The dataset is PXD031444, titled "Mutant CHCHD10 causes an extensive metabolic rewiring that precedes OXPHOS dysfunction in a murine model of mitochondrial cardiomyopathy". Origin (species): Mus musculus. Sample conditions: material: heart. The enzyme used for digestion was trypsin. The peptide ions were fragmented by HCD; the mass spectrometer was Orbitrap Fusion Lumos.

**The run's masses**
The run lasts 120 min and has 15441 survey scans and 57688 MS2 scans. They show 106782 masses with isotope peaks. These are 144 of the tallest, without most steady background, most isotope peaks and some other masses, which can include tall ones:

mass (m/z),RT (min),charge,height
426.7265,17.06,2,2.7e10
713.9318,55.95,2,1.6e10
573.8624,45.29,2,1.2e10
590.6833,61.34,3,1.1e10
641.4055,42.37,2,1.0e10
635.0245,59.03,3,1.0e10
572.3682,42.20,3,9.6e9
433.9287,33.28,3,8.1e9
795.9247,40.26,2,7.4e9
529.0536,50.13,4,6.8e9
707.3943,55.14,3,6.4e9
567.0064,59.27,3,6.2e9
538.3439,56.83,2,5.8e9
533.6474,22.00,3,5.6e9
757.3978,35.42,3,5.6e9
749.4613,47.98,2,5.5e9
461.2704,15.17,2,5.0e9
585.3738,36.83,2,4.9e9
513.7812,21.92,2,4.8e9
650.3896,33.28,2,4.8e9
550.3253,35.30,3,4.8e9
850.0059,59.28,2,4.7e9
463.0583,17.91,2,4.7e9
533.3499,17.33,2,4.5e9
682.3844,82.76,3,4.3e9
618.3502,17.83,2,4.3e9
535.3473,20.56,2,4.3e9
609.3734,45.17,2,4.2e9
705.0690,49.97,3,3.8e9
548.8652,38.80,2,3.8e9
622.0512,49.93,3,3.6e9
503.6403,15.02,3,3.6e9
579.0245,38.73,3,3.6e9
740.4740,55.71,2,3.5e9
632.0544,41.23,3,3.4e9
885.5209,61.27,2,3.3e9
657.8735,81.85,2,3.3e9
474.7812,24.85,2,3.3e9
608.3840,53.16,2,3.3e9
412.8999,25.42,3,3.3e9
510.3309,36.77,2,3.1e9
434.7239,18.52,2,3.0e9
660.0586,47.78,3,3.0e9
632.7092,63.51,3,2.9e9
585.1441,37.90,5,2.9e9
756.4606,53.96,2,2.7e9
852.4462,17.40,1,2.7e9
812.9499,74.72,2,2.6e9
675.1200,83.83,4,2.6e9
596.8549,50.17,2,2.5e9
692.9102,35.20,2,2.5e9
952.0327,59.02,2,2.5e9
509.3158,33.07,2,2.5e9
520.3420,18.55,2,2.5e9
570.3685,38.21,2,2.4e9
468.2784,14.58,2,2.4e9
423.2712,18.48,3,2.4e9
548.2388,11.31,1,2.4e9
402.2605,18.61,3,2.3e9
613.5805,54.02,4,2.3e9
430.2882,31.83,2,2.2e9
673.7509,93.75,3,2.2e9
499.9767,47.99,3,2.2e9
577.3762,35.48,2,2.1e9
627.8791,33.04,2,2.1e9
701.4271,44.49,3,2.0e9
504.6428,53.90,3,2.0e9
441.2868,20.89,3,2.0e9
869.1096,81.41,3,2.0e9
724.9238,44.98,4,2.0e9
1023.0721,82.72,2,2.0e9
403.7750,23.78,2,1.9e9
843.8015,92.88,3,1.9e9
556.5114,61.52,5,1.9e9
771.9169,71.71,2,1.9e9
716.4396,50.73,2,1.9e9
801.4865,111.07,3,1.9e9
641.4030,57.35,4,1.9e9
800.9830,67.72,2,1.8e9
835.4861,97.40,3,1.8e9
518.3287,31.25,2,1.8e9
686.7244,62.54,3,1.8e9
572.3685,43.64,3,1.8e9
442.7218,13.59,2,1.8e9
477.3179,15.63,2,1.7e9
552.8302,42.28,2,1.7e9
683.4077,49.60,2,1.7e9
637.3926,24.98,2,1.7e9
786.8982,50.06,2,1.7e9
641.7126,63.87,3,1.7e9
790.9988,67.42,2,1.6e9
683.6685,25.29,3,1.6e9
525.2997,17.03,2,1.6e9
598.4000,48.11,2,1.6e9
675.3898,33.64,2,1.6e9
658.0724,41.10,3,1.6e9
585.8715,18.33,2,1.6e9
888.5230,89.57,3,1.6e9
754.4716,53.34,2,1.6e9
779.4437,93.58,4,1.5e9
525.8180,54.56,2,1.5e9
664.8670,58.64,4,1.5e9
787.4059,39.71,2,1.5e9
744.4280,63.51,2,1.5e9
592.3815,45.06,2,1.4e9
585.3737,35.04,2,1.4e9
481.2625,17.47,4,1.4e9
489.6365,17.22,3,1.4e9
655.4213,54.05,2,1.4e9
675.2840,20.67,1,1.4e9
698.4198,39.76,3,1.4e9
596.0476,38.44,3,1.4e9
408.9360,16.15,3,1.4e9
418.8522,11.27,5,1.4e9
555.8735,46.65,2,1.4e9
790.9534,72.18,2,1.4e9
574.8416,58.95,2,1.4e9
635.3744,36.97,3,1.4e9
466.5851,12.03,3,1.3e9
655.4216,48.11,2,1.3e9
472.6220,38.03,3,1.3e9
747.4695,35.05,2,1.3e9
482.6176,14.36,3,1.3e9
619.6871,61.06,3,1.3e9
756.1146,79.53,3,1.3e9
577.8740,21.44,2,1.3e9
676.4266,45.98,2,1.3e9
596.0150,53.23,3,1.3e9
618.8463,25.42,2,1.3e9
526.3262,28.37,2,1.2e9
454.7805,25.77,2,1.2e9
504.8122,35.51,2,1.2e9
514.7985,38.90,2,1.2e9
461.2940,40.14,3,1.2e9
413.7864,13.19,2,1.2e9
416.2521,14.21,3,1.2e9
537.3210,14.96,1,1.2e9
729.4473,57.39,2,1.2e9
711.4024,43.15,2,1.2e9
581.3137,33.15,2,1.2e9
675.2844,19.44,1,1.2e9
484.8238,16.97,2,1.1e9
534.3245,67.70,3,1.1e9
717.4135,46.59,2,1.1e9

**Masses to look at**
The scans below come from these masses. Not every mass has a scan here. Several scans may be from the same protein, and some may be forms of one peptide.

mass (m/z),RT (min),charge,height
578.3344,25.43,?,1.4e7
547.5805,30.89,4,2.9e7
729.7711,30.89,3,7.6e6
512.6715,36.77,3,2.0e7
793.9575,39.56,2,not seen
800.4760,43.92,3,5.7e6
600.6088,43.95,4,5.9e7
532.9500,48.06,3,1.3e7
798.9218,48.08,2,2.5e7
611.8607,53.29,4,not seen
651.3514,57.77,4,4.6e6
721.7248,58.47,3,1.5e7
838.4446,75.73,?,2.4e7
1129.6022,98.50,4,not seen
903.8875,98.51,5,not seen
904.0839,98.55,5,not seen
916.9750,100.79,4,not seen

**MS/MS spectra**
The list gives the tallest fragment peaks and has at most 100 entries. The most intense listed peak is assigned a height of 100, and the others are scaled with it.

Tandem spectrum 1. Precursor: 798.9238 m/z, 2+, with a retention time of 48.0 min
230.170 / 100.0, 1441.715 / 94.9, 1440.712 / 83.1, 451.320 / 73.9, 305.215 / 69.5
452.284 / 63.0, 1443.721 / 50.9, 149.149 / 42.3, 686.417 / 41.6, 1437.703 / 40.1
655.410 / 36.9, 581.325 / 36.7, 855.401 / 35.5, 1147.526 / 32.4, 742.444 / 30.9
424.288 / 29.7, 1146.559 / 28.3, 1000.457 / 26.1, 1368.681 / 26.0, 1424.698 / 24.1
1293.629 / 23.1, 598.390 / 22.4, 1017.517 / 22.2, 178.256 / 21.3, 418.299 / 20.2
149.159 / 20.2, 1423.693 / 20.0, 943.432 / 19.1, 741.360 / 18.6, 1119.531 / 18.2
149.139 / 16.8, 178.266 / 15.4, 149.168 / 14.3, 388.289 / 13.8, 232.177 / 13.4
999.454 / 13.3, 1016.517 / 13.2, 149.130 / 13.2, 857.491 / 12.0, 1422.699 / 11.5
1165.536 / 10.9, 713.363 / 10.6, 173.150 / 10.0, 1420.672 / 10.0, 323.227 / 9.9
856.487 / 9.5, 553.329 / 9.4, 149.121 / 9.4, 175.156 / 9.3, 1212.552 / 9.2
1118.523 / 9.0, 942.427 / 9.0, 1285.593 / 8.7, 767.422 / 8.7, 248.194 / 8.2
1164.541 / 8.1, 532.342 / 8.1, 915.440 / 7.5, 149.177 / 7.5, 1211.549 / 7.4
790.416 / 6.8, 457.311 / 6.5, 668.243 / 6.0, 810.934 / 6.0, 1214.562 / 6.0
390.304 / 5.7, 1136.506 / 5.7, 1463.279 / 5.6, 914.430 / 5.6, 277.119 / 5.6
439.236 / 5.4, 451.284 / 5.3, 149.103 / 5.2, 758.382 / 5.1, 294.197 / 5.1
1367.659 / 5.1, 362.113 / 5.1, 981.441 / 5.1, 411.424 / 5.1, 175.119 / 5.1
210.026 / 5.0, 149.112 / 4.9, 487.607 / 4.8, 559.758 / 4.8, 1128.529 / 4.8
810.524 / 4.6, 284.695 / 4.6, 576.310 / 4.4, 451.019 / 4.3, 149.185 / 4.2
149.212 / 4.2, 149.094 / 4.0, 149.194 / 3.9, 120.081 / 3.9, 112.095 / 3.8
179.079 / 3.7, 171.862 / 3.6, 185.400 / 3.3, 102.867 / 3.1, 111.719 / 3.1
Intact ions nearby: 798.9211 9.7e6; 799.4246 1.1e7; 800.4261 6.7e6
Ion assignments: {"120.08": "imm F", "305.22": "tag ion", "362.11": "internal C(+57.02)NS", "424.29": "a1", "451.32": "y1", "452.28": "b1", "553.33": "a2", "581.33": "b2", "598.39": "y2", "655.41": "y3", "713.36": "a3", "741.36": "b3", "742.44": "y4", "790.42": "prec-NH3^2", "855.40": "b4", "856.49": "y5", "942.43": "b5", "981.44": "b6-H2O", "999.45": "b6", "1016.52": "y6"}
First choice: (+304.21)-FEC(+57.02)NSGFK(+304.21) (secure)
Source protein: Complement factor H (Cfh, P06909)

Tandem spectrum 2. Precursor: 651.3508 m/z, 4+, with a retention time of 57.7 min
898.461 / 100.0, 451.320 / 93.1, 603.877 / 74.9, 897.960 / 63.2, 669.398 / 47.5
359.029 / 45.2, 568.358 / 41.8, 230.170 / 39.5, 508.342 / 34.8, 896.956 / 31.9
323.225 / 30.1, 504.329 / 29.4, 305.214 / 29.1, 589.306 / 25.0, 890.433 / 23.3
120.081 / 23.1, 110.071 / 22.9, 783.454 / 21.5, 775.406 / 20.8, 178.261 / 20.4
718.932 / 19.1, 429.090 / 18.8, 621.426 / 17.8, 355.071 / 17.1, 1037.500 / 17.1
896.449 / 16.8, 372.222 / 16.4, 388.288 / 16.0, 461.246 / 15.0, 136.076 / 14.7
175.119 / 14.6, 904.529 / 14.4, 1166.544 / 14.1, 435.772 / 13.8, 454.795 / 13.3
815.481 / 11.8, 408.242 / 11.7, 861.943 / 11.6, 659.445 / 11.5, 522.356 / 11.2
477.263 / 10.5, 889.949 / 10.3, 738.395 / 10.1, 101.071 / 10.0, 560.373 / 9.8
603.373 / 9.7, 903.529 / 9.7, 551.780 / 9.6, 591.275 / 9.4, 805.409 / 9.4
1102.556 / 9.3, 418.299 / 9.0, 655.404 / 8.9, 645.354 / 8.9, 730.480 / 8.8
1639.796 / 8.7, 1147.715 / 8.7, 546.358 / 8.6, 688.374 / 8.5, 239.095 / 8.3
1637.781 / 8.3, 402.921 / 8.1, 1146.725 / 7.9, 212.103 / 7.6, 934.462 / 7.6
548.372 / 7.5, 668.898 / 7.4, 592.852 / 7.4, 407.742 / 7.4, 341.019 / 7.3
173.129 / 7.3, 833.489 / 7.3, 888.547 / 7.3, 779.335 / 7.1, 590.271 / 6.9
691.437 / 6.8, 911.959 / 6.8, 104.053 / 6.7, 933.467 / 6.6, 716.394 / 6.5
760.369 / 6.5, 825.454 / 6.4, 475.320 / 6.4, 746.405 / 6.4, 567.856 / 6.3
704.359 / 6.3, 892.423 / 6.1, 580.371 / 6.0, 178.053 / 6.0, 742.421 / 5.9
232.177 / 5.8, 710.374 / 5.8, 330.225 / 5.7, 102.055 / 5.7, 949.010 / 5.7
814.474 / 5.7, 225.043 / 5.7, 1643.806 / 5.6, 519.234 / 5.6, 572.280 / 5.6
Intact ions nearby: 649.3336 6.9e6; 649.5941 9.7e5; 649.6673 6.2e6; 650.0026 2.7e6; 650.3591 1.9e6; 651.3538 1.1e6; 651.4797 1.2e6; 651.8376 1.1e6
Ion assignments: {"101.07": "imm Q", "102.06": "imm E", "104.05": "imm M", "120.08": "imm F", "175.12": "y1", "305.21": "tag ion", "454.80": "b3^2", "461.25": "y4", "504.33": "b4^2", "568.36": "b5^2", "572.28": "y5-NH3", "589.31": "y5", "603.88": "b6^2", "669.40": "b7^2", "688.37": "y6", "718.93": "b8^2", "775.41": "y7", "783.45": "b9^2", "890.43": "y8", "949.01": "b12-H2O^2", "1037.50": "y9", "1166.54": "y10"}
First choice: (+304.21)-K(+304.21)NGVQAMVEFDSVQSAQR (probable)
Source protein: Heterogeneous nuclear ribonucleoprotein L (Hnrnpl, Q8R081)

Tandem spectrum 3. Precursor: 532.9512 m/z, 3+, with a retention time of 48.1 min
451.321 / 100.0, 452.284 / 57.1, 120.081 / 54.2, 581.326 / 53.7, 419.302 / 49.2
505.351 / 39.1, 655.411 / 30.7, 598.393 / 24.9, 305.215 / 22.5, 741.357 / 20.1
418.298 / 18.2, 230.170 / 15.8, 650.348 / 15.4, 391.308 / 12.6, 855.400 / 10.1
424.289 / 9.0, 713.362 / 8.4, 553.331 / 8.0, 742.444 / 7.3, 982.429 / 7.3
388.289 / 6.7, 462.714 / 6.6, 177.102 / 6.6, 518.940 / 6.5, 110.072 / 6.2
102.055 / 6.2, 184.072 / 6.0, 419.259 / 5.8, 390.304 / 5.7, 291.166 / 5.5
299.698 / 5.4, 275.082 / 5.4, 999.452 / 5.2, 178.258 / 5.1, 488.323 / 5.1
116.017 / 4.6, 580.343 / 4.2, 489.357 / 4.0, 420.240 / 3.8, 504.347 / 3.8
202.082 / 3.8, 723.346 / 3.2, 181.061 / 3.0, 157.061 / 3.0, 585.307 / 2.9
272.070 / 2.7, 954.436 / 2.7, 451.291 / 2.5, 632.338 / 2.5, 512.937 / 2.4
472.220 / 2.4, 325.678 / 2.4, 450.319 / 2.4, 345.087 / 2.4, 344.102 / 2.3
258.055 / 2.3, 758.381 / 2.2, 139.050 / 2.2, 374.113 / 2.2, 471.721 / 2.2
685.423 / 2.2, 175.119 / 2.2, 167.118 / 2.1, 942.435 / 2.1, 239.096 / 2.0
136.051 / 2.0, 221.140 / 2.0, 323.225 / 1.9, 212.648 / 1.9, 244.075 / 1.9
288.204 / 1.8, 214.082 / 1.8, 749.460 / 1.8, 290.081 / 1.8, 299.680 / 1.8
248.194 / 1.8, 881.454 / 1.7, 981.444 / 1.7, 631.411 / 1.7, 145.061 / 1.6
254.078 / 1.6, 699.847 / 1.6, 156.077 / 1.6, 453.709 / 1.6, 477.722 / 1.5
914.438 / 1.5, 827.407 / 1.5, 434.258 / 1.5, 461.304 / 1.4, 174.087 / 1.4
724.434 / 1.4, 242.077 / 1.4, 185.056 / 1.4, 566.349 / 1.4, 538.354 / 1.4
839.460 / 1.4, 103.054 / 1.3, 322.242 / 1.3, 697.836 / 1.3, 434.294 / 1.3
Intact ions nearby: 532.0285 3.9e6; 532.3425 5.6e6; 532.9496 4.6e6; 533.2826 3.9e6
The same neutral mass as scan 1, at another charge and at about the same time. Recurring here: that scan's b3, b4, b5, b6, y1, y2, y3 and y4.
Ion assignments: {"102.06": "imm E", "120.08": "imm F", "145.06": "internal SG", "174.09": "internal NS-CO", "184.07": "internal NS-H2O", "202.08": "internal NS", "272.07": "internal EC(+57.02)-H2O", "275.08": "internal C(+57.02)N", "290.08": "internal EC(+57.02)", "299.70": "y2^2", "305.22": "tag ion", "424.29": "a1", "434.29": "y1-NH3", "451.32": "y1", "452.28": "b1", "553.33": "a2", "581.33": "b2", "598.39": "y2", "655.41": "y3", "713.36": "a3", "723.35": "b3-H2O", "724.43": "y4-H2O", "741.36": "b3", "742.44": "y4", "827.41": "a4", "839.46": "y5-NH3", "855.40": "b4", "914.44": "a5", "942.44": "b5", "981.44": "b6-H2O", "982.43": "b6-NH3", "999.45": "b6"}
First choice: (+304.21)-FEC(+57.02)NSGFK(+304.21) (secure)
Source protein: Complement factor H (Cfh, P06909)

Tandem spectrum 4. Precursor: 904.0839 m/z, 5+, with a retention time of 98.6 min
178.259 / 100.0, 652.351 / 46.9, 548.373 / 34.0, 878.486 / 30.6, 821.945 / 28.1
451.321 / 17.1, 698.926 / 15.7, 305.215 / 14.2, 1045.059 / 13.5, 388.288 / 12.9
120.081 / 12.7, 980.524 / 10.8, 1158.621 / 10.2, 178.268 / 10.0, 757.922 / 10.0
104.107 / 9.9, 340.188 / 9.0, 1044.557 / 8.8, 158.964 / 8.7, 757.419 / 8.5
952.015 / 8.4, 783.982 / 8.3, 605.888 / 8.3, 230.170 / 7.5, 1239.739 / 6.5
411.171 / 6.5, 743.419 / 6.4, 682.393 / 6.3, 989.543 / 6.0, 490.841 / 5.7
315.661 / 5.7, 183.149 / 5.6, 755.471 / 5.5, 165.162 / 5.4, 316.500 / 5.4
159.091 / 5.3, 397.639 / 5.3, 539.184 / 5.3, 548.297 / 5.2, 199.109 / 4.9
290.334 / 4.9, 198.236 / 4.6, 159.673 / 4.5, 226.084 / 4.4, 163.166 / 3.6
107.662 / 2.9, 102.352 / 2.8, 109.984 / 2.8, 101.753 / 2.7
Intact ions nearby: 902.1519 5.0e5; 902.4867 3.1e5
Ion assignments: {"120.08": "imm F", "159.09": "imm W", "305.22": "tag ion", "340.19": "internal PLE", "451.32": "y1", "490.84": "y3^2", "548.37": "y2", "605.89": "y5^2", "652.35": "b5^2", "698.93": "y6^2", "755.47": "y7^2", "757.42": "b7^2", "757.92": "b7^2+i", "783.98": "y8^2", "821.95": "b8^2", "878.49": "b9^2", "952.02": "b10^2", "980.52": "b11^2", "1044.56": "b12^2", "1045.06": "b12^2+i", "1158.62": "b14^2"}
First choice: (+304.21)-YEC(+57.02)NK(+304.21)PLELFGQVEVMC(+57.02)EN(+0.98)GIWTEK(+304.21)PK(+304.21) (uncertain); else (+304.21)-YEC(+57.02)NK(+304.21)PLELFGQVEVMC(+57.02)ENGIWTEK(+304.21)PK(+304.21) isolated at M+1 (outside chance)
Deamidation and a 13C precursor both add about 1 Da.
Source protein: Complement factor H (Cfh, P06909)

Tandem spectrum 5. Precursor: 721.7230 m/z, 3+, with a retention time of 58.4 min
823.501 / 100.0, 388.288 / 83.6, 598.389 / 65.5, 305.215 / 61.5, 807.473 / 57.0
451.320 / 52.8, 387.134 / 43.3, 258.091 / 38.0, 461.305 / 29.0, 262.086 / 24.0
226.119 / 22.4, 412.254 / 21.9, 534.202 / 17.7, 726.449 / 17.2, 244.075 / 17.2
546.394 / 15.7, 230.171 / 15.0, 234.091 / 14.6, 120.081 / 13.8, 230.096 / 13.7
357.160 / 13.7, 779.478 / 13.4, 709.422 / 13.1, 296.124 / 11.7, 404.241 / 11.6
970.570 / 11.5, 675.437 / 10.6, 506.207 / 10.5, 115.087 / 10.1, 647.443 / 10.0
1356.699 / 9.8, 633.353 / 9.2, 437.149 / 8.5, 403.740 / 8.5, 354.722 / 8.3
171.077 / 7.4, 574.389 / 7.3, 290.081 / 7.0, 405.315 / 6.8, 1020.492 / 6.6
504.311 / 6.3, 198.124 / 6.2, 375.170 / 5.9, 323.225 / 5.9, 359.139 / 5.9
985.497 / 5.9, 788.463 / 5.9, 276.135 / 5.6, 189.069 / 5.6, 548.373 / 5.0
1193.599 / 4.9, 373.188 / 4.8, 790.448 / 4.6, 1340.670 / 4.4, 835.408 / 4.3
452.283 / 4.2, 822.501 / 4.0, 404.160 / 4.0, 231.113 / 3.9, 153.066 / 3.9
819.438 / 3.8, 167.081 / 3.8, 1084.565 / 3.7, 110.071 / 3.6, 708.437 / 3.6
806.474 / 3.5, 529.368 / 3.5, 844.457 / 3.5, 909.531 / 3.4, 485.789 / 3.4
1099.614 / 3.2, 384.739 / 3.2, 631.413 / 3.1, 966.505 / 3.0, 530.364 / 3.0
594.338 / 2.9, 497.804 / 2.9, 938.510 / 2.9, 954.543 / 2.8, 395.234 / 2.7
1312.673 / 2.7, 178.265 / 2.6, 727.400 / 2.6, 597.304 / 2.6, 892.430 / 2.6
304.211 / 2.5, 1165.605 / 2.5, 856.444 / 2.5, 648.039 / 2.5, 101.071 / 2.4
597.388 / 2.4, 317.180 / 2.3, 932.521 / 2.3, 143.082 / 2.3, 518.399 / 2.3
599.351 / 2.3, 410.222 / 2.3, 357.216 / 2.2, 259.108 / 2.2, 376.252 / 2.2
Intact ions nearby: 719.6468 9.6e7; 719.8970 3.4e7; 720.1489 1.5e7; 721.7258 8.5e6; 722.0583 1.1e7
Ion assignments: {"101.07": "imm Q", "120.08": "imm F", "198.12": "internal PQ-CO", "226.12": "internal PQ", "230.10": "internal PC(+57.02)-CO", "234.09": "a2", "244.08": "b2-H2O", "258.09": "internal PC(+57.02)", "262.09": "b2", "276.14": "internal QF", "290.08": "internal C(+57.02)E", "305.22": "tag ion", "357.16": "b3-H2O", "373.19": "internal FPQ", "375.17": "b3", "387.13": "internal PC(+57.02)E", "395.23": "b4-H2O^2", "403.74": "y4-NH3^2", "404.24": "b4^2", "412.25": "y4^2", "437.15": "internal C(+57.02)EF", "451.32": "y1", "485.79": "y5^2", "518.40": "internal LK(+304.21)-CO", "530.36": "internal K(+304.21)P", "534.20": "internal PC(+57.02)EF", "546.39": "internal LK(+304.21)", "597.30": "b7^2", "598.39": "y2", "647.44": "internal TLK(+304.21)", "708.44": "y3-H2O", "709.42": "y3-NH3", "726.45": "y3", "779.48": "a4", "790.45": "b4-NH3", "806.47": "y4-NH3", "807.47": "b4", "819.44": "internal K(+304.21)PC(+57.02)E", "823.50": "y4", "970.57": "y5", "1099.61": "y6", "1165.61": "a7", "1193.60": "b7", "1312.67": "a8", "1340.67": "b8", "1356.70": "y8"}
First choice: C(+57.02)TLK(+304.21)PC(+57.02)EFPQFK(+304.21) (secure)
Source protein: Complement factor H (Cfh, P06909)

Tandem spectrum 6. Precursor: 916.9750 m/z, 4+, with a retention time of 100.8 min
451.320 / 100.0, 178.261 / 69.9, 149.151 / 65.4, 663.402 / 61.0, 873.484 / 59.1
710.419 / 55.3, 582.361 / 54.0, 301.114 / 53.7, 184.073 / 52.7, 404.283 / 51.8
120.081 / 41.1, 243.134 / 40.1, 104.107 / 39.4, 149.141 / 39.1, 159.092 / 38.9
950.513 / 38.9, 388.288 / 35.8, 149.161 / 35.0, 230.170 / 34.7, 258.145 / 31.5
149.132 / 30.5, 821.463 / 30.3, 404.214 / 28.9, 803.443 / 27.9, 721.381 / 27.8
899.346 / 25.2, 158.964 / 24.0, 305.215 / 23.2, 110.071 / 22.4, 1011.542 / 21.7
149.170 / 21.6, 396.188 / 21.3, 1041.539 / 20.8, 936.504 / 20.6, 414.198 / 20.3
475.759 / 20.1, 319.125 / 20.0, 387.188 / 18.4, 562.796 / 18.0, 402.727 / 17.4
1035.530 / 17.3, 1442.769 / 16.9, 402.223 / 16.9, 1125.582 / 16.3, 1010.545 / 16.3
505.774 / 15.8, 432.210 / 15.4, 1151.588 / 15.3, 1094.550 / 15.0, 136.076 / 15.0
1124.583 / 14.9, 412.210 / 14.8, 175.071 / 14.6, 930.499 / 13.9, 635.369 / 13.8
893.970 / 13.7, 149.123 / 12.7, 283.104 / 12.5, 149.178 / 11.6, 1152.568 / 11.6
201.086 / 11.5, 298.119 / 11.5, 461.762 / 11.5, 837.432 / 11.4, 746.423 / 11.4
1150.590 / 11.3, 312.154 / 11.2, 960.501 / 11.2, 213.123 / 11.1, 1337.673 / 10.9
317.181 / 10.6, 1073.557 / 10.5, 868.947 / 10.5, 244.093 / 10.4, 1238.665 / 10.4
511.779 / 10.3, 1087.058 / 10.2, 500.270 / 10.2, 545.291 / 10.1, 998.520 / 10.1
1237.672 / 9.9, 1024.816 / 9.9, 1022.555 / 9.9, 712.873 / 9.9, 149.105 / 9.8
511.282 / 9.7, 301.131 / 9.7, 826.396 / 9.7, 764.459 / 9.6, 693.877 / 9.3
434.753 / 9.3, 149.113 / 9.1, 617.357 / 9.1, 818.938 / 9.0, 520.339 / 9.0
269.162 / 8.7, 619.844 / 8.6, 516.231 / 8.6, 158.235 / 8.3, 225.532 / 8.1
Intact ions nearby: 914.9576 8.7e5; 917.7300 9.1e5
Ion assignments: {"110.07": "imm H", "120.08": "imm F", "136.08": "imm Y", "159.09": "imm W", "175.07": "b2", "244.09": "b3-H2O", "258.15": "internal SGL", "301.11": "b4-H2O", "305.22": "tag ion", "319.13": "b4", "387.19": "internal SDAL", "404.21": "a5", "414.20": "b5-H2O", "432.21": "b5", "451.32": "y1", "505.77": "y5^2", "545.29": "b6", "562.80": "y6^2", "582.36": "y2", "617.36": "internal DSK(+304.21)-H2O", "635.37": "internal DSK(+304.21)", "710.42": "y3", "712.87": "y9-NH3^2", "721.38": "y9^2", "873.48": "y4", "1010.55": "y5", "1124.58": "y6", "1125.58": "y6+i", "1237.67": "y7", "1238.67": "y7+i"}
First choice: SSSGLLEWDSK(+304.21)SDALETLGFLNHYQMK(+304.21) (probable)
Source protein: Heterogeneous nuclear ribonucleoprotein L (Hnrnpl, Q8R081)

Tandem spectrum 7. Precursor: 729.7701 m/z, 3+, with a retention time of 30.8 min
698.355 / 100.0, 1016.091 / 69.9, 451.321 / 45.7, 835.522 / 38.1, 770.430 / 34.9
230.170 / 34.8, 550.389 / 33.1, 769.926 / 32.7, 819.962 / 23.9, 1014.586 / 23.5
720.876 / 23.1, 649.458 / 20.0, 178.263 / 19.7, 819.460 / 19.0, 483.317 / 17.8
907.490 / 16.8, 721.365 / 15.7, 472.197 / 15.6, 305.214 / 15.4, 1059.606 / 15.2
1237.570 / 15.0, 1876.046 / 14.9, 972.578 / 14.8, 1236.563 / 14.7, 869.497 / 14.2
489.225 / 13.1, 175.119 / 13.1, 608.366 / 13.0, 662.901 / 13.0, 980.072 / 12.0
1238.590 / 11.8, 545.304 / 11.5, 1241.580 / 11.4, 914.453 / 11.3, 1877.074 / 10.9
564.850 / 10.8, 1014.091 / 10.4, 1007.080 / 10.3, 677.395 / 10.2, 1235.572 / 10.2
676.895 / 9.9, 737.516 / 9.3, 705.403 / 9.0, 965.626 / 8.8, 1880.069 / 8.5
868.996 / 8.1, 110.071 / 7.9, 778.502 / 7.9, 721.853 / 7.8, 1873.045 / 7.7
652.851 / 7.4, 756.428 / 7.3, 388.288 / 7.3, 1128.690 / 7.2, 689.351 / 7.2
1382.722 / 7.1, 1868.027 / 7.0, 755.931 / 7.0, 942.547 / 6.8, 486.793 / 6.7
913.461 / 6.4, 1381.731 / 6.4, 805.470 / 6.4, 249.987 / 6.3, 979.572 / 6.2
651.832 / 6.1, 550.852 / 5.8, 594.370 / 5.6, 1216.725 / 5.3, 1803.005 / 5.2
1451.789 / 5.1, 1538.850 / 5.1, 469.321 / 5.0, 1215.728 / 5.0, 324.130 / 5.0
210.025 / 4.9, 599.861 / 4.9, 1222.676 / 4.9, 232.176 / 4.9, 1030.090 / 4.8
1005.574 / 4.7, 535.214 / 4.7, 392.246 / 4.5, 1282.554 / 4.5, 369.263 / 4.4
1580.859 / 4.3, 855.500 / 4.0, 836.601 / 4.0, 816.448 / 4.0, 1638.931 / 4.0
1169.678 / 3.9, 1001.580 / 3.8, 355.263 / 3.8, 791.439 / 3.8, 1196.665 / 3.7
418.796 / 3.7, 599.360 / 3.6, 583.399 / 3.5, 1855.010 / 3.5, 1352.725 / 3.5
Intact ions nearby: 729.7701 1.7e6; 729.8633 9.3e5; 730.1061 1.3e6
Ion assignments: {"110.07": "imm H", "305.21": "tag ion", "324.13": "internal HGE", "369.26": "b1^2", "418.80": "b2^2", "451.32": "y1", "483.32": "b3^2", "486.79": "y6^2", "550.39": "y2", "564.85": "b4^2", "599.36": "b5-H2O^2", "599.86": "b5-H2O^2+i", "608.37": "b5^2", "649.46": "y3", "676.90": "b6^2", "677.40": "b6^2+i", "705.40": "b7^2", "737.52": "b1", "769.93": "b8^2", "770.43": "b8^2+i", "778.50": "y4", "819.46": "b9^2", "819.96": "b9^2+i", "835.52": "y5", "869.00": "b10^2", "869.50": "b10^2+i", "965.63": "b3", "972.58": "y6", "1059.61": "y7", "1128.69": "b4", "1215.73": "b5", "1216.73": "b5+i", "1222.68": "y8", "1538.85": "b8"}
First choice: (+304.21)-K(+304.21)VEYSHGEVVK(+304.21) (secure)
Source protein: Complement factor H (Cfh, P06909)

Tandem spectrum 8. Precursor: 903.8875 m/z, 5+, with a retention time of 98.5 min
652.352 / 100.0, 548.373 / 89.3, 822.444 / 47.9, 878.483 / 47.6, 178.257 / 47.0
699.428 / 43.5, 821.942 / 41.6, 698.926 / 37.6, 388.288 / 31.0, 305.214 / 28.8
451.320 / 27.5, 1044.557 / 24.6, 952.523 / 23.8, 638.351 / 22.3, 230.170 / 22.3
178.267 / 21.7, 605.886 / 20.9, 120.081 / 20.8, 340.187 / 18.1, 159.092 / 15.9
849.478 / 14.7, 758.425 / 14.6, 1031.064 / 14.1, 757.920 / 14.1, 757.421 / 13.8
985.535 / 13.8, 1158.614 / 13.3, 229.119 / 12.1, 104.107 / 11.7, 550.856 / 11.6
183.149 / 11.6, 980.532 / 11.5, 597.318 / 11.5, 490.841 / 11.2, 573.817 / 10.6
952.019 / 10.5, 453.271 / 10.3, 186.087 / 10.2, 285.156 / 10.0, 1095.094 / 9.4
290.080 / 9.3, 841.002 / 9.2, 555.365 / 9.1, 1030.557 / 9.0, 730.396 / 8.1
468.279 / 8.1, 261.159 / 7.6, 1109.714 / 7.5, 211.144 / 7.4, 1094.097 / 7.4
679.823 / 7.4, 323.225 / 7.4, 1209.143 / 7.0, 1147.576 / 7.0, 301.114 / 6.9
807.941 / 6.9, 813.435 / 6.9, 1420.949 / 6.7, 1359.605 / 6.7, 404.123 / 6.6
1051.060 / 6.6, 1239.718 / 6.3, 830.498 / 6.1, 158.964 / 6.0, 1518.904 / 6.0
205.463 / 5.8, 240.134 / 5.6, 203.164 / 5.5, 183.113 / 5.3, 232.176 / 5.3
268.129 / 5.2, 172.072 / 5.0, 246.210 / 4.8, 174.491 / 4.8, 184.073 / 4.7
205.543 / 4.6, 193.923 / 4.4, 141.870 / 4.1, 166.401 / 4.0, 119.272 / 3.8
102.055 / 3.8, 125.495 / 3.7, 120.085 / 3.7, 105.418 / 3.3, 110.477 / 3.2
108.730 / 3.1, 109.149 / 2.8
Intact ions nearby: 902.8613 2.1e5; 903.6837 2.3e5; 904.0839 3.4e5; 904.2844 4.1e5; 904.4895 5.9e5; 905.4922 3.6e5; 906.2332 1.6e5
Ion assignments: {"102.06": "imm E", "120.08": "imm F", "159.09": "imm W", "172.07": "internal NG", "183.15": "internal PL-CO", "186.09": "internal GQ", "211.14": "internal PL", "229.12": "internal VE", "261.16": "internal LF", "285.16": "internal GQV", "290.08": "internal EC(+57.02)", "301.11": "internal ENG", "305.21": "tag ion", "340.19": "internal PLE", "404.12": "internal EC(+57.02)N", "451.32": "y1", "453.27": "internal PLEL", "468.28": "b1", "490.84": "y3^2", "548.37": "y2", "555.37": "y4^2", "597.32": "b2", "605.89": "y5^2", "652.35": "b5^2", "698.93": "y6^2", "699.43": "y6^2+i", "757.42": "b7^2", "757.92": "b7^2+i", "758.43": "b7^2+2i", "813.44": "b8-NH3^2", "821.94": "b8^2", "822.44": "b8^2+i", "841.00": "y9^2", "849.48": "internal WTEK(+304.21)", "878.48": "b9^2", "952.02": "b10^2", "952.52": "b10^2+i", "980.53": "b11^2", "985.54": "y11^2", "1044.56": "b12^2", "1051.06": "y12^2", "1094.10": "b13^2", "1109.71": "y4", "1158.61": "b14^2"}
First choice: (+304.21)-YEC(+57.02)NK(+304.21)PLELFGQVEVMC(+57.02)ENGIWTEK(+304.21)PK(+304.21) (secure)
Source protein: Complement factor H (Cfh, P06909)

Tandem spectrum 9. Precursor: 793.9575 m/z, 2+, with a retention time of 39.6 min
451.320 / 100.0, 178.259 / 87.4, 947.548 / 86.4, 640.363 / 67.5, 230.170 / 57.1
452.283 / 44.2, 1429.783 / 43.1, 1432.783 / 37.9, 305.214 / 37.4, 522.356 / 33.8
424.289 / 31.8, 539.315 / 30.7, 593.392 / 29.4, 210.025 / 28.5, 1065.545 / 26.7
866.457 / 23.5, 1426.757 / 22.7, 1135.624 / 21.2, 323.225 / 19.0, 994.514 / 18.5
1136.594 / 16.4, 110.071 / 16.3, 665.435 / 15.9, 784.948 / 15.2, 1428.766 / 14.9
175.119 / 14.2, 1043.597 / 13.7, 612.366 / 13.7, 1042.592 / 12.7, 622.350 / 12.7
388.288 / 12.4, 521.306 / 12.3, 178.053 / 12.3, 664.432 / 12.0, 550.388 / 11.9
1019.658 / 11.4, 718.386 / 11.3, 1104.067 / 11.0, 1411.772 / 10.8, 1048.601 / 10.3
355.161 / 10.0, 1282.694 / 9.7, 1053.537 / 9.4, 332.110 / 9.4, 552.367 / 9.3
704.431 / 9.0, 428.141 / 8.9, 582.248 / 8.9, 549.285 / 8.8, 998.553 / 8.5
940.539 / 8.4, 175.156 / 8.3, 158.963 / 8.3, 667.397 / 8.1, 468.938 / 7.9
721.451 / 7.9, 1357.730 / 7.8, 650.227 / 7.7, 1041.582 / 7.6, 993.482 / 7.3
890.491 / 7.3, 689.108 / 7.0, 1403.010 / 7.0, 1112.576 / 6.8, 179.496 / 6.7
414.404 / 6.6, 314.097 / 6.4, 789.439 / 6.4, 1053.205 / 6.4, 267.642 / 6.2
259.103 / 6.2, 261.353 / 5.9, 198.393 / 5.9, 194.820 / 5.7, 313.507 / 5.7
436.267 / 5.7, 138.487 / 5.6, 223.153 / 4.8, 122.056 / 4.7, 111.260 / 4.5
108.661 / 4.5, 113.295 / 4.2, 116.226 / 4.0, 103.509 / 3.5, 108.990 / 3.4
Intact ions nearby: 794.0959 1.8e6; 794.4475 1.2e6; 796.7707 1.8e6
Ion assignments: {"305.21": "tag ion", "355.16": "internal PEQ", "424.29": "a1", "451.32": "y1", "452.28": "b1", "521.31": "b2-H2O", "522.36": "y2", "539.32": "b2", "593.39": "y3", "612.37": "a3", "622.35": "b3-H2O", "640.36": "b3", "704.43": "y4-NH3", "721.45": "y4", "784.95": "prec-H2O^2", "866.46": "b5", "947.55": "y6", "994.51": "b6", "1048.60": "y7", "1065.55": "b7", "1135.62": "y8", "1136.59": "b8"}
First choice: (+304.21)-FSTPEQAAK(+304.21) (secure)
Source protein: Heterogeneous nuclear ribonucleoprotein L (Hnrnpl, Q8R081)

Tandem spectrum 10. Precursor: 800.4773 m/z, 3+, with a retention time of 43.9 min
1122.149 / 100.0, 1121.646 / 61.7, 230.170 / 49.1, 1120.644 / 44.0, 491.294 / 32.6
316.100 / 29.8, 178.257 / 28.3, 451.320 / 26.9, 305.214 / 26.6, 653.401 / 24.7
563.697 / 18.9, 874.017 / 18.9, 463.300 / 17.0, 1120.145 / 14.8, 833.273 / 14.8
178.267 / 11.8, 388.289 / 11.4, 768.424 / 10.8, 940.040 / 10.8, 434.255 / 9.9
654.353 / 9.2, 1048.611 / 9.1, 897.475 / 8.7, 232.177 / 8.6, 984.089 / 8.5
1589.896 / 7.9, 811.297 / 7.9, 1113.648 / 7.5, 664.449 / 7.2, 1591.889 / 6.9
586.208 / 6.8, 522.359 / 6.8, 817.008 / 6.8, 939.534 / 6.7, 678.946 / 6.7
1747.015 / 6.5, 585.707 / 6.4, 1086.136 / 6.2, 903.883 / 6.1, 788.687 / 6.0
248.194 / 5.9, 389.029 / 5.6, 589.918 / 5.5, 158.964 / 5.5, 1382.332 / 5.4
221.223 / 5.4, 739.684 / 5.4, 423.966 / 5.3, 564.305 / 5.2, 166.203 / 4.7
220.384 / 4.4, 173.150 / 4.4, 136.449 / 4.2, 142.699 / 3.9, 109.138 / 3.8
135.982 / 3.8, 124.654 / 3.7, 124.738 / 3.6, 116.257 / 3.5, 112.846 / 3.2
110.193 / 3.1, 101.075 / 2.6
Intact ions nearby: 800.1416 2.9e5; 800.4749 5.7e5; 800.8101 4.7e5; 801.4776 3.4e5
Ion assignments: {"305.21": "tag ion", "434.26": "b1", "451.32": "y1", "522.36": "y2", "653.40": "y3", "768.42": "y4", "874.02": "b7^2", "897.48": "y5", "939.53": "b8^2", "940.04": "b8^2+i", "1747.02": "b7"}
First choice: (+304.21)-EK(+304.21)GK(+304.21)FEDMAK(+304.21) (probable)
Source protein: High mobility group protein B1 (Hmgb1, P63158)

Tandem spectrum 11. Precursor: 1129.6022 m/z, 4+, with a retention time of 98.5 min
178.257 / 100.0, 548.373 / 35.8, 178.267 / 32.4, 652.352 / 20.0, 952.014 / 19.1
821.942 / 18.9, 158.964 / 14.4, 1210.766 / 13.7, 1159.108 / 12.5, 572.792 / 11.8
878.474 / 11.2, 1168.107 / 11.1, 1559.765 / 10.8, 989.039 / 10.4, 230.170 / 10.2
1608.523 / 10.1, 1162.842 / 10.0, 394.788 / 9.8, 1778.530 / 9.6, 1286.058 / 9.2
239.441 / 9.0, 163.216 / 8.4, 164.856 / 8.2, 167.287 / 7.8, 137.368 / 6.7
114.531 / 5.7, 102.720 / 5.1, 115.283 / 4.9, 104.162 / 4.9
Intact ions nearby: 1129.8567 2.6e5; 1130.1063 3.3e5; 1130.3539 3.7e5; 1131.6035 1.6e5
The same neutral mass as scan 8, at another charge and at about the same time. The peaks in common include scan 8's b5^2, b8^2, b10^2 and y2.
Ion assignments: {"548.37": "y2", "652.35": "b5^2", "821.94": "b8^2", "952.01": "b10^2", "1210.77": "y5"}
First choice: (+304.21)-YEC(+57.02)NK(+304.21)PLELFGQVEVMC(+57.02)ENGIWTEK(+304.21)PK(+304.21) (uncertain)
Source protein: Complement factor H (Cfh, P06909), if the peptide is right

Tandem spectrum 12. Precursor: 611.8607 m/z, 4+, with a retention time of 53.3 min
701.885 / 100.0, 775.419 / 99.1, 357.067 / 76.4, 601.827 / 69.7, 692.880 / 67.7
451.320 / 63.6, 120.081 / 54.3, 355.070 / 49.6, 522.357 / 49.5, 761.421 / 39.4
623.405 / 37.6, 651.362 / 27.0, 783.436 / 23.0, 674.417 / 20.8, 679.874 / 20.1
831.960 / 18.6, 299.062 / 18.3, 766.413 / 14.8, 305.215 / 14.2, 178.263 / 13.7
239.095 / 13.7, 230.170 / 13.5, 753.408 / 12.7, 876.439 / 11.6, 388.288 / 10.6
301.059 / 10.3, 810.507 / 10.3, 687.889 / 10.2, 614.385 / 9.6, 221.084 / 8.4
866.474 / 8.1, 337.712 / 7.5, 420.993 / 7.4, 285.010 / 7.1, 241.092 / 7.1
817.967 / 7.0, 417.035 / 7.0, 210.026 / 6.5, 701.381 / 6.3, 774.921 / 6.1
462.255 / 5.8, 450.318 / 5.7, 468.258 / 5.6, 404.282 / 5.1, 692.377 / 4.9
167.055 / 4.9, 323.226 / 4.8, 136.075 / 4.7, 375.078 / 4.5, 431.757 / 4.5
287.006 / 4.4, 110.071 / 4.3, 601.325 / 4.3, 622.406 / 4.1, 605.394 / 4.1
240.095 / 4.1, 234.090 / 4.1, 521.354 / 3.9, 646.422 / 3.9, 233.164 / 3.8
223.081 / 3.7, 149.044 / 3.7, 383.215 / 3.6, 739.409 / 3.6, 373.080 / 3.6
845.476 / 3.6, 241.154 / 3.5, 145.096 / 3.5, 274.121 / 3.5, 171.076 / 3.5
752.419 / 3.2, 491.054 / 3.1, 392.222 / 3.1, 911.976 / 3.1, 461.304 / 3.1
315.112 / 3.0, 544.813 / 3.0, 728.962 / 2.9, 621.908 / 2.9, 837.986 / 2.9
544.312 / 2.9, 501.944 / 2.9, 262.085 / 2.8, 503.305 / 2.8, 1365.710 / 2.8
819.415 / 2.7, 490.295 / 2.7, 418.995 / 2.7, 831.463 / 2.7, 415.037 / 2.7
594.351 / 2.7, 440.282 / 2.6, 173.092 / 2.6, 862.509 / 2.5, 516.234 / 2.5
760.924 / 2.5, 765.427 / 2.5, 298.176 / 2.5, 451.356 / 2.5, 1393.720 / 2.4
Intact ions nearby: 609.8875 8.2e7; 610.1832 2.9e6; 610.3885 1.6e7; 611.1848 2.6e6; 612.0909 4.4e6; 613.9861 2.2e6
Ion assignments: {"136.08": "imm Y", "305.22": "tag ion", "404.28": "b1", "451.32": "y1", "614.39": "y2", "621.91": "y5^2", "622.41": "y5^2+i", "810.51": "y4", "817.97": "b10^2", "819.42": "b5", "862.51": "y10-NH3^2", "876.44": "b6"}
First choice: (+304.21)-VENGDGINVK(+304.21)PVYK(+304.21) (favoured); else (+304.21)-VENGDGLNVK(+304.21)PVYK(+304.21) (outside chance)
Leucine and isoleucine cannot be told apart here.
Source protein: Complement factor H (Cfh, P06909)

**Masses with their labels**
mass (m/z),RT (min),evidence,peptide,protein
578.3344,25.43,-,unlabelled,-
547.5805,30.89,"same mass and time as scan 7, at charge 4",(+304.21)-K(+304.21)VEYSHGEVVK(+304.21),Cfh
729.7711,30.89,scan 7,(+304.21)-K(+304.21)VEYSHGEVVK(+304.21),Cfh
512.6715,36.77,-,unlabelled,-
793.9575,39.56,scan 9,(+304.21)-FSTPEQAAK(+304.21),Hnrnpl
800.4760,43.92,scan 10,(+304.21)-EK(+304.21)GK(+304.21)FEDMAK(+304.21),Hmgb1
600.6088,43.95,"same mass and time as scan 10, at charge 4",(+304.21)-EK(+304.21)GK(+304.21)FEDMAK(+304.21),Hmgb1
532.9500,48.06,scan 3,(+304.21)-FEC(+57.02)NSGFK(+304.21),Cfh
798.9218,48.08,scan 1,(+304.21)-FEC(+57.02)NSGFK(+304.21),Cfh
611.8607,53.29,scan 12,(+304.21)-VENGDGINVK(+304.21)PVYK(+304.21) (I or L uncertain),Cfh
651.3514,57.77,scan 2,(+304.21)-K(+304.21)NGVQAMVEFDSVQSAQR,Hnrnpl
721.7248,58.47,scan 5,C(+57.02)TLK(+304.21)PC(+57.02)EFPQFK(+304.21),Cfh
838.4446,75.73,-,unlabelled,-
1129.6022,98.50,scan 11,(+304.21)-YEC(+57.02)NK(+304.21)PLELFGQVEVMC(+57.02)ENGIWTEK(+304.21)PK(+304.21) (uncertain),"Cfh, if the peptide is right"
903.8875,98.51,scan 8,(+304.21)-YEC(+57.02)NK(+304.21)PLELFGQVEVMC(+57.02)ENGIWTEK(+304.21)PK(+304.21),Cfh
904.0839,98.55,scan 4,(+304.21)-YEC(+57.02)NK(+304.21)PLELFGQVEVMC(+57.02)EN(+0.98)GIWTEK(+304.21)PK(+304.21) (uncertain),Cfh
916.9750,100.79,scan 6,SSSGLLEWDSK(+304.21)SDALETLGFLNHYQMK(+304.21),Hnrnpl

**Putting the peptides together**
- Scans 1, 3, 4, 5, 7, 8 and 12: 5 peptides of Complement factor H (Cfh, P06909). These scans cover residues 176-183, 215-228, 320-331, 645-655 and 1080-1106 of its 1234 residues. Scan 11 may belong here too.
- Scans 2, 6 and 9: 3 peptides of Heterogeneous nuclear ribonucleoprotein L (Hnrnpl, Q8R081). These scans cover residues 226-243, 482-490 and 539-565 of its 586 residues.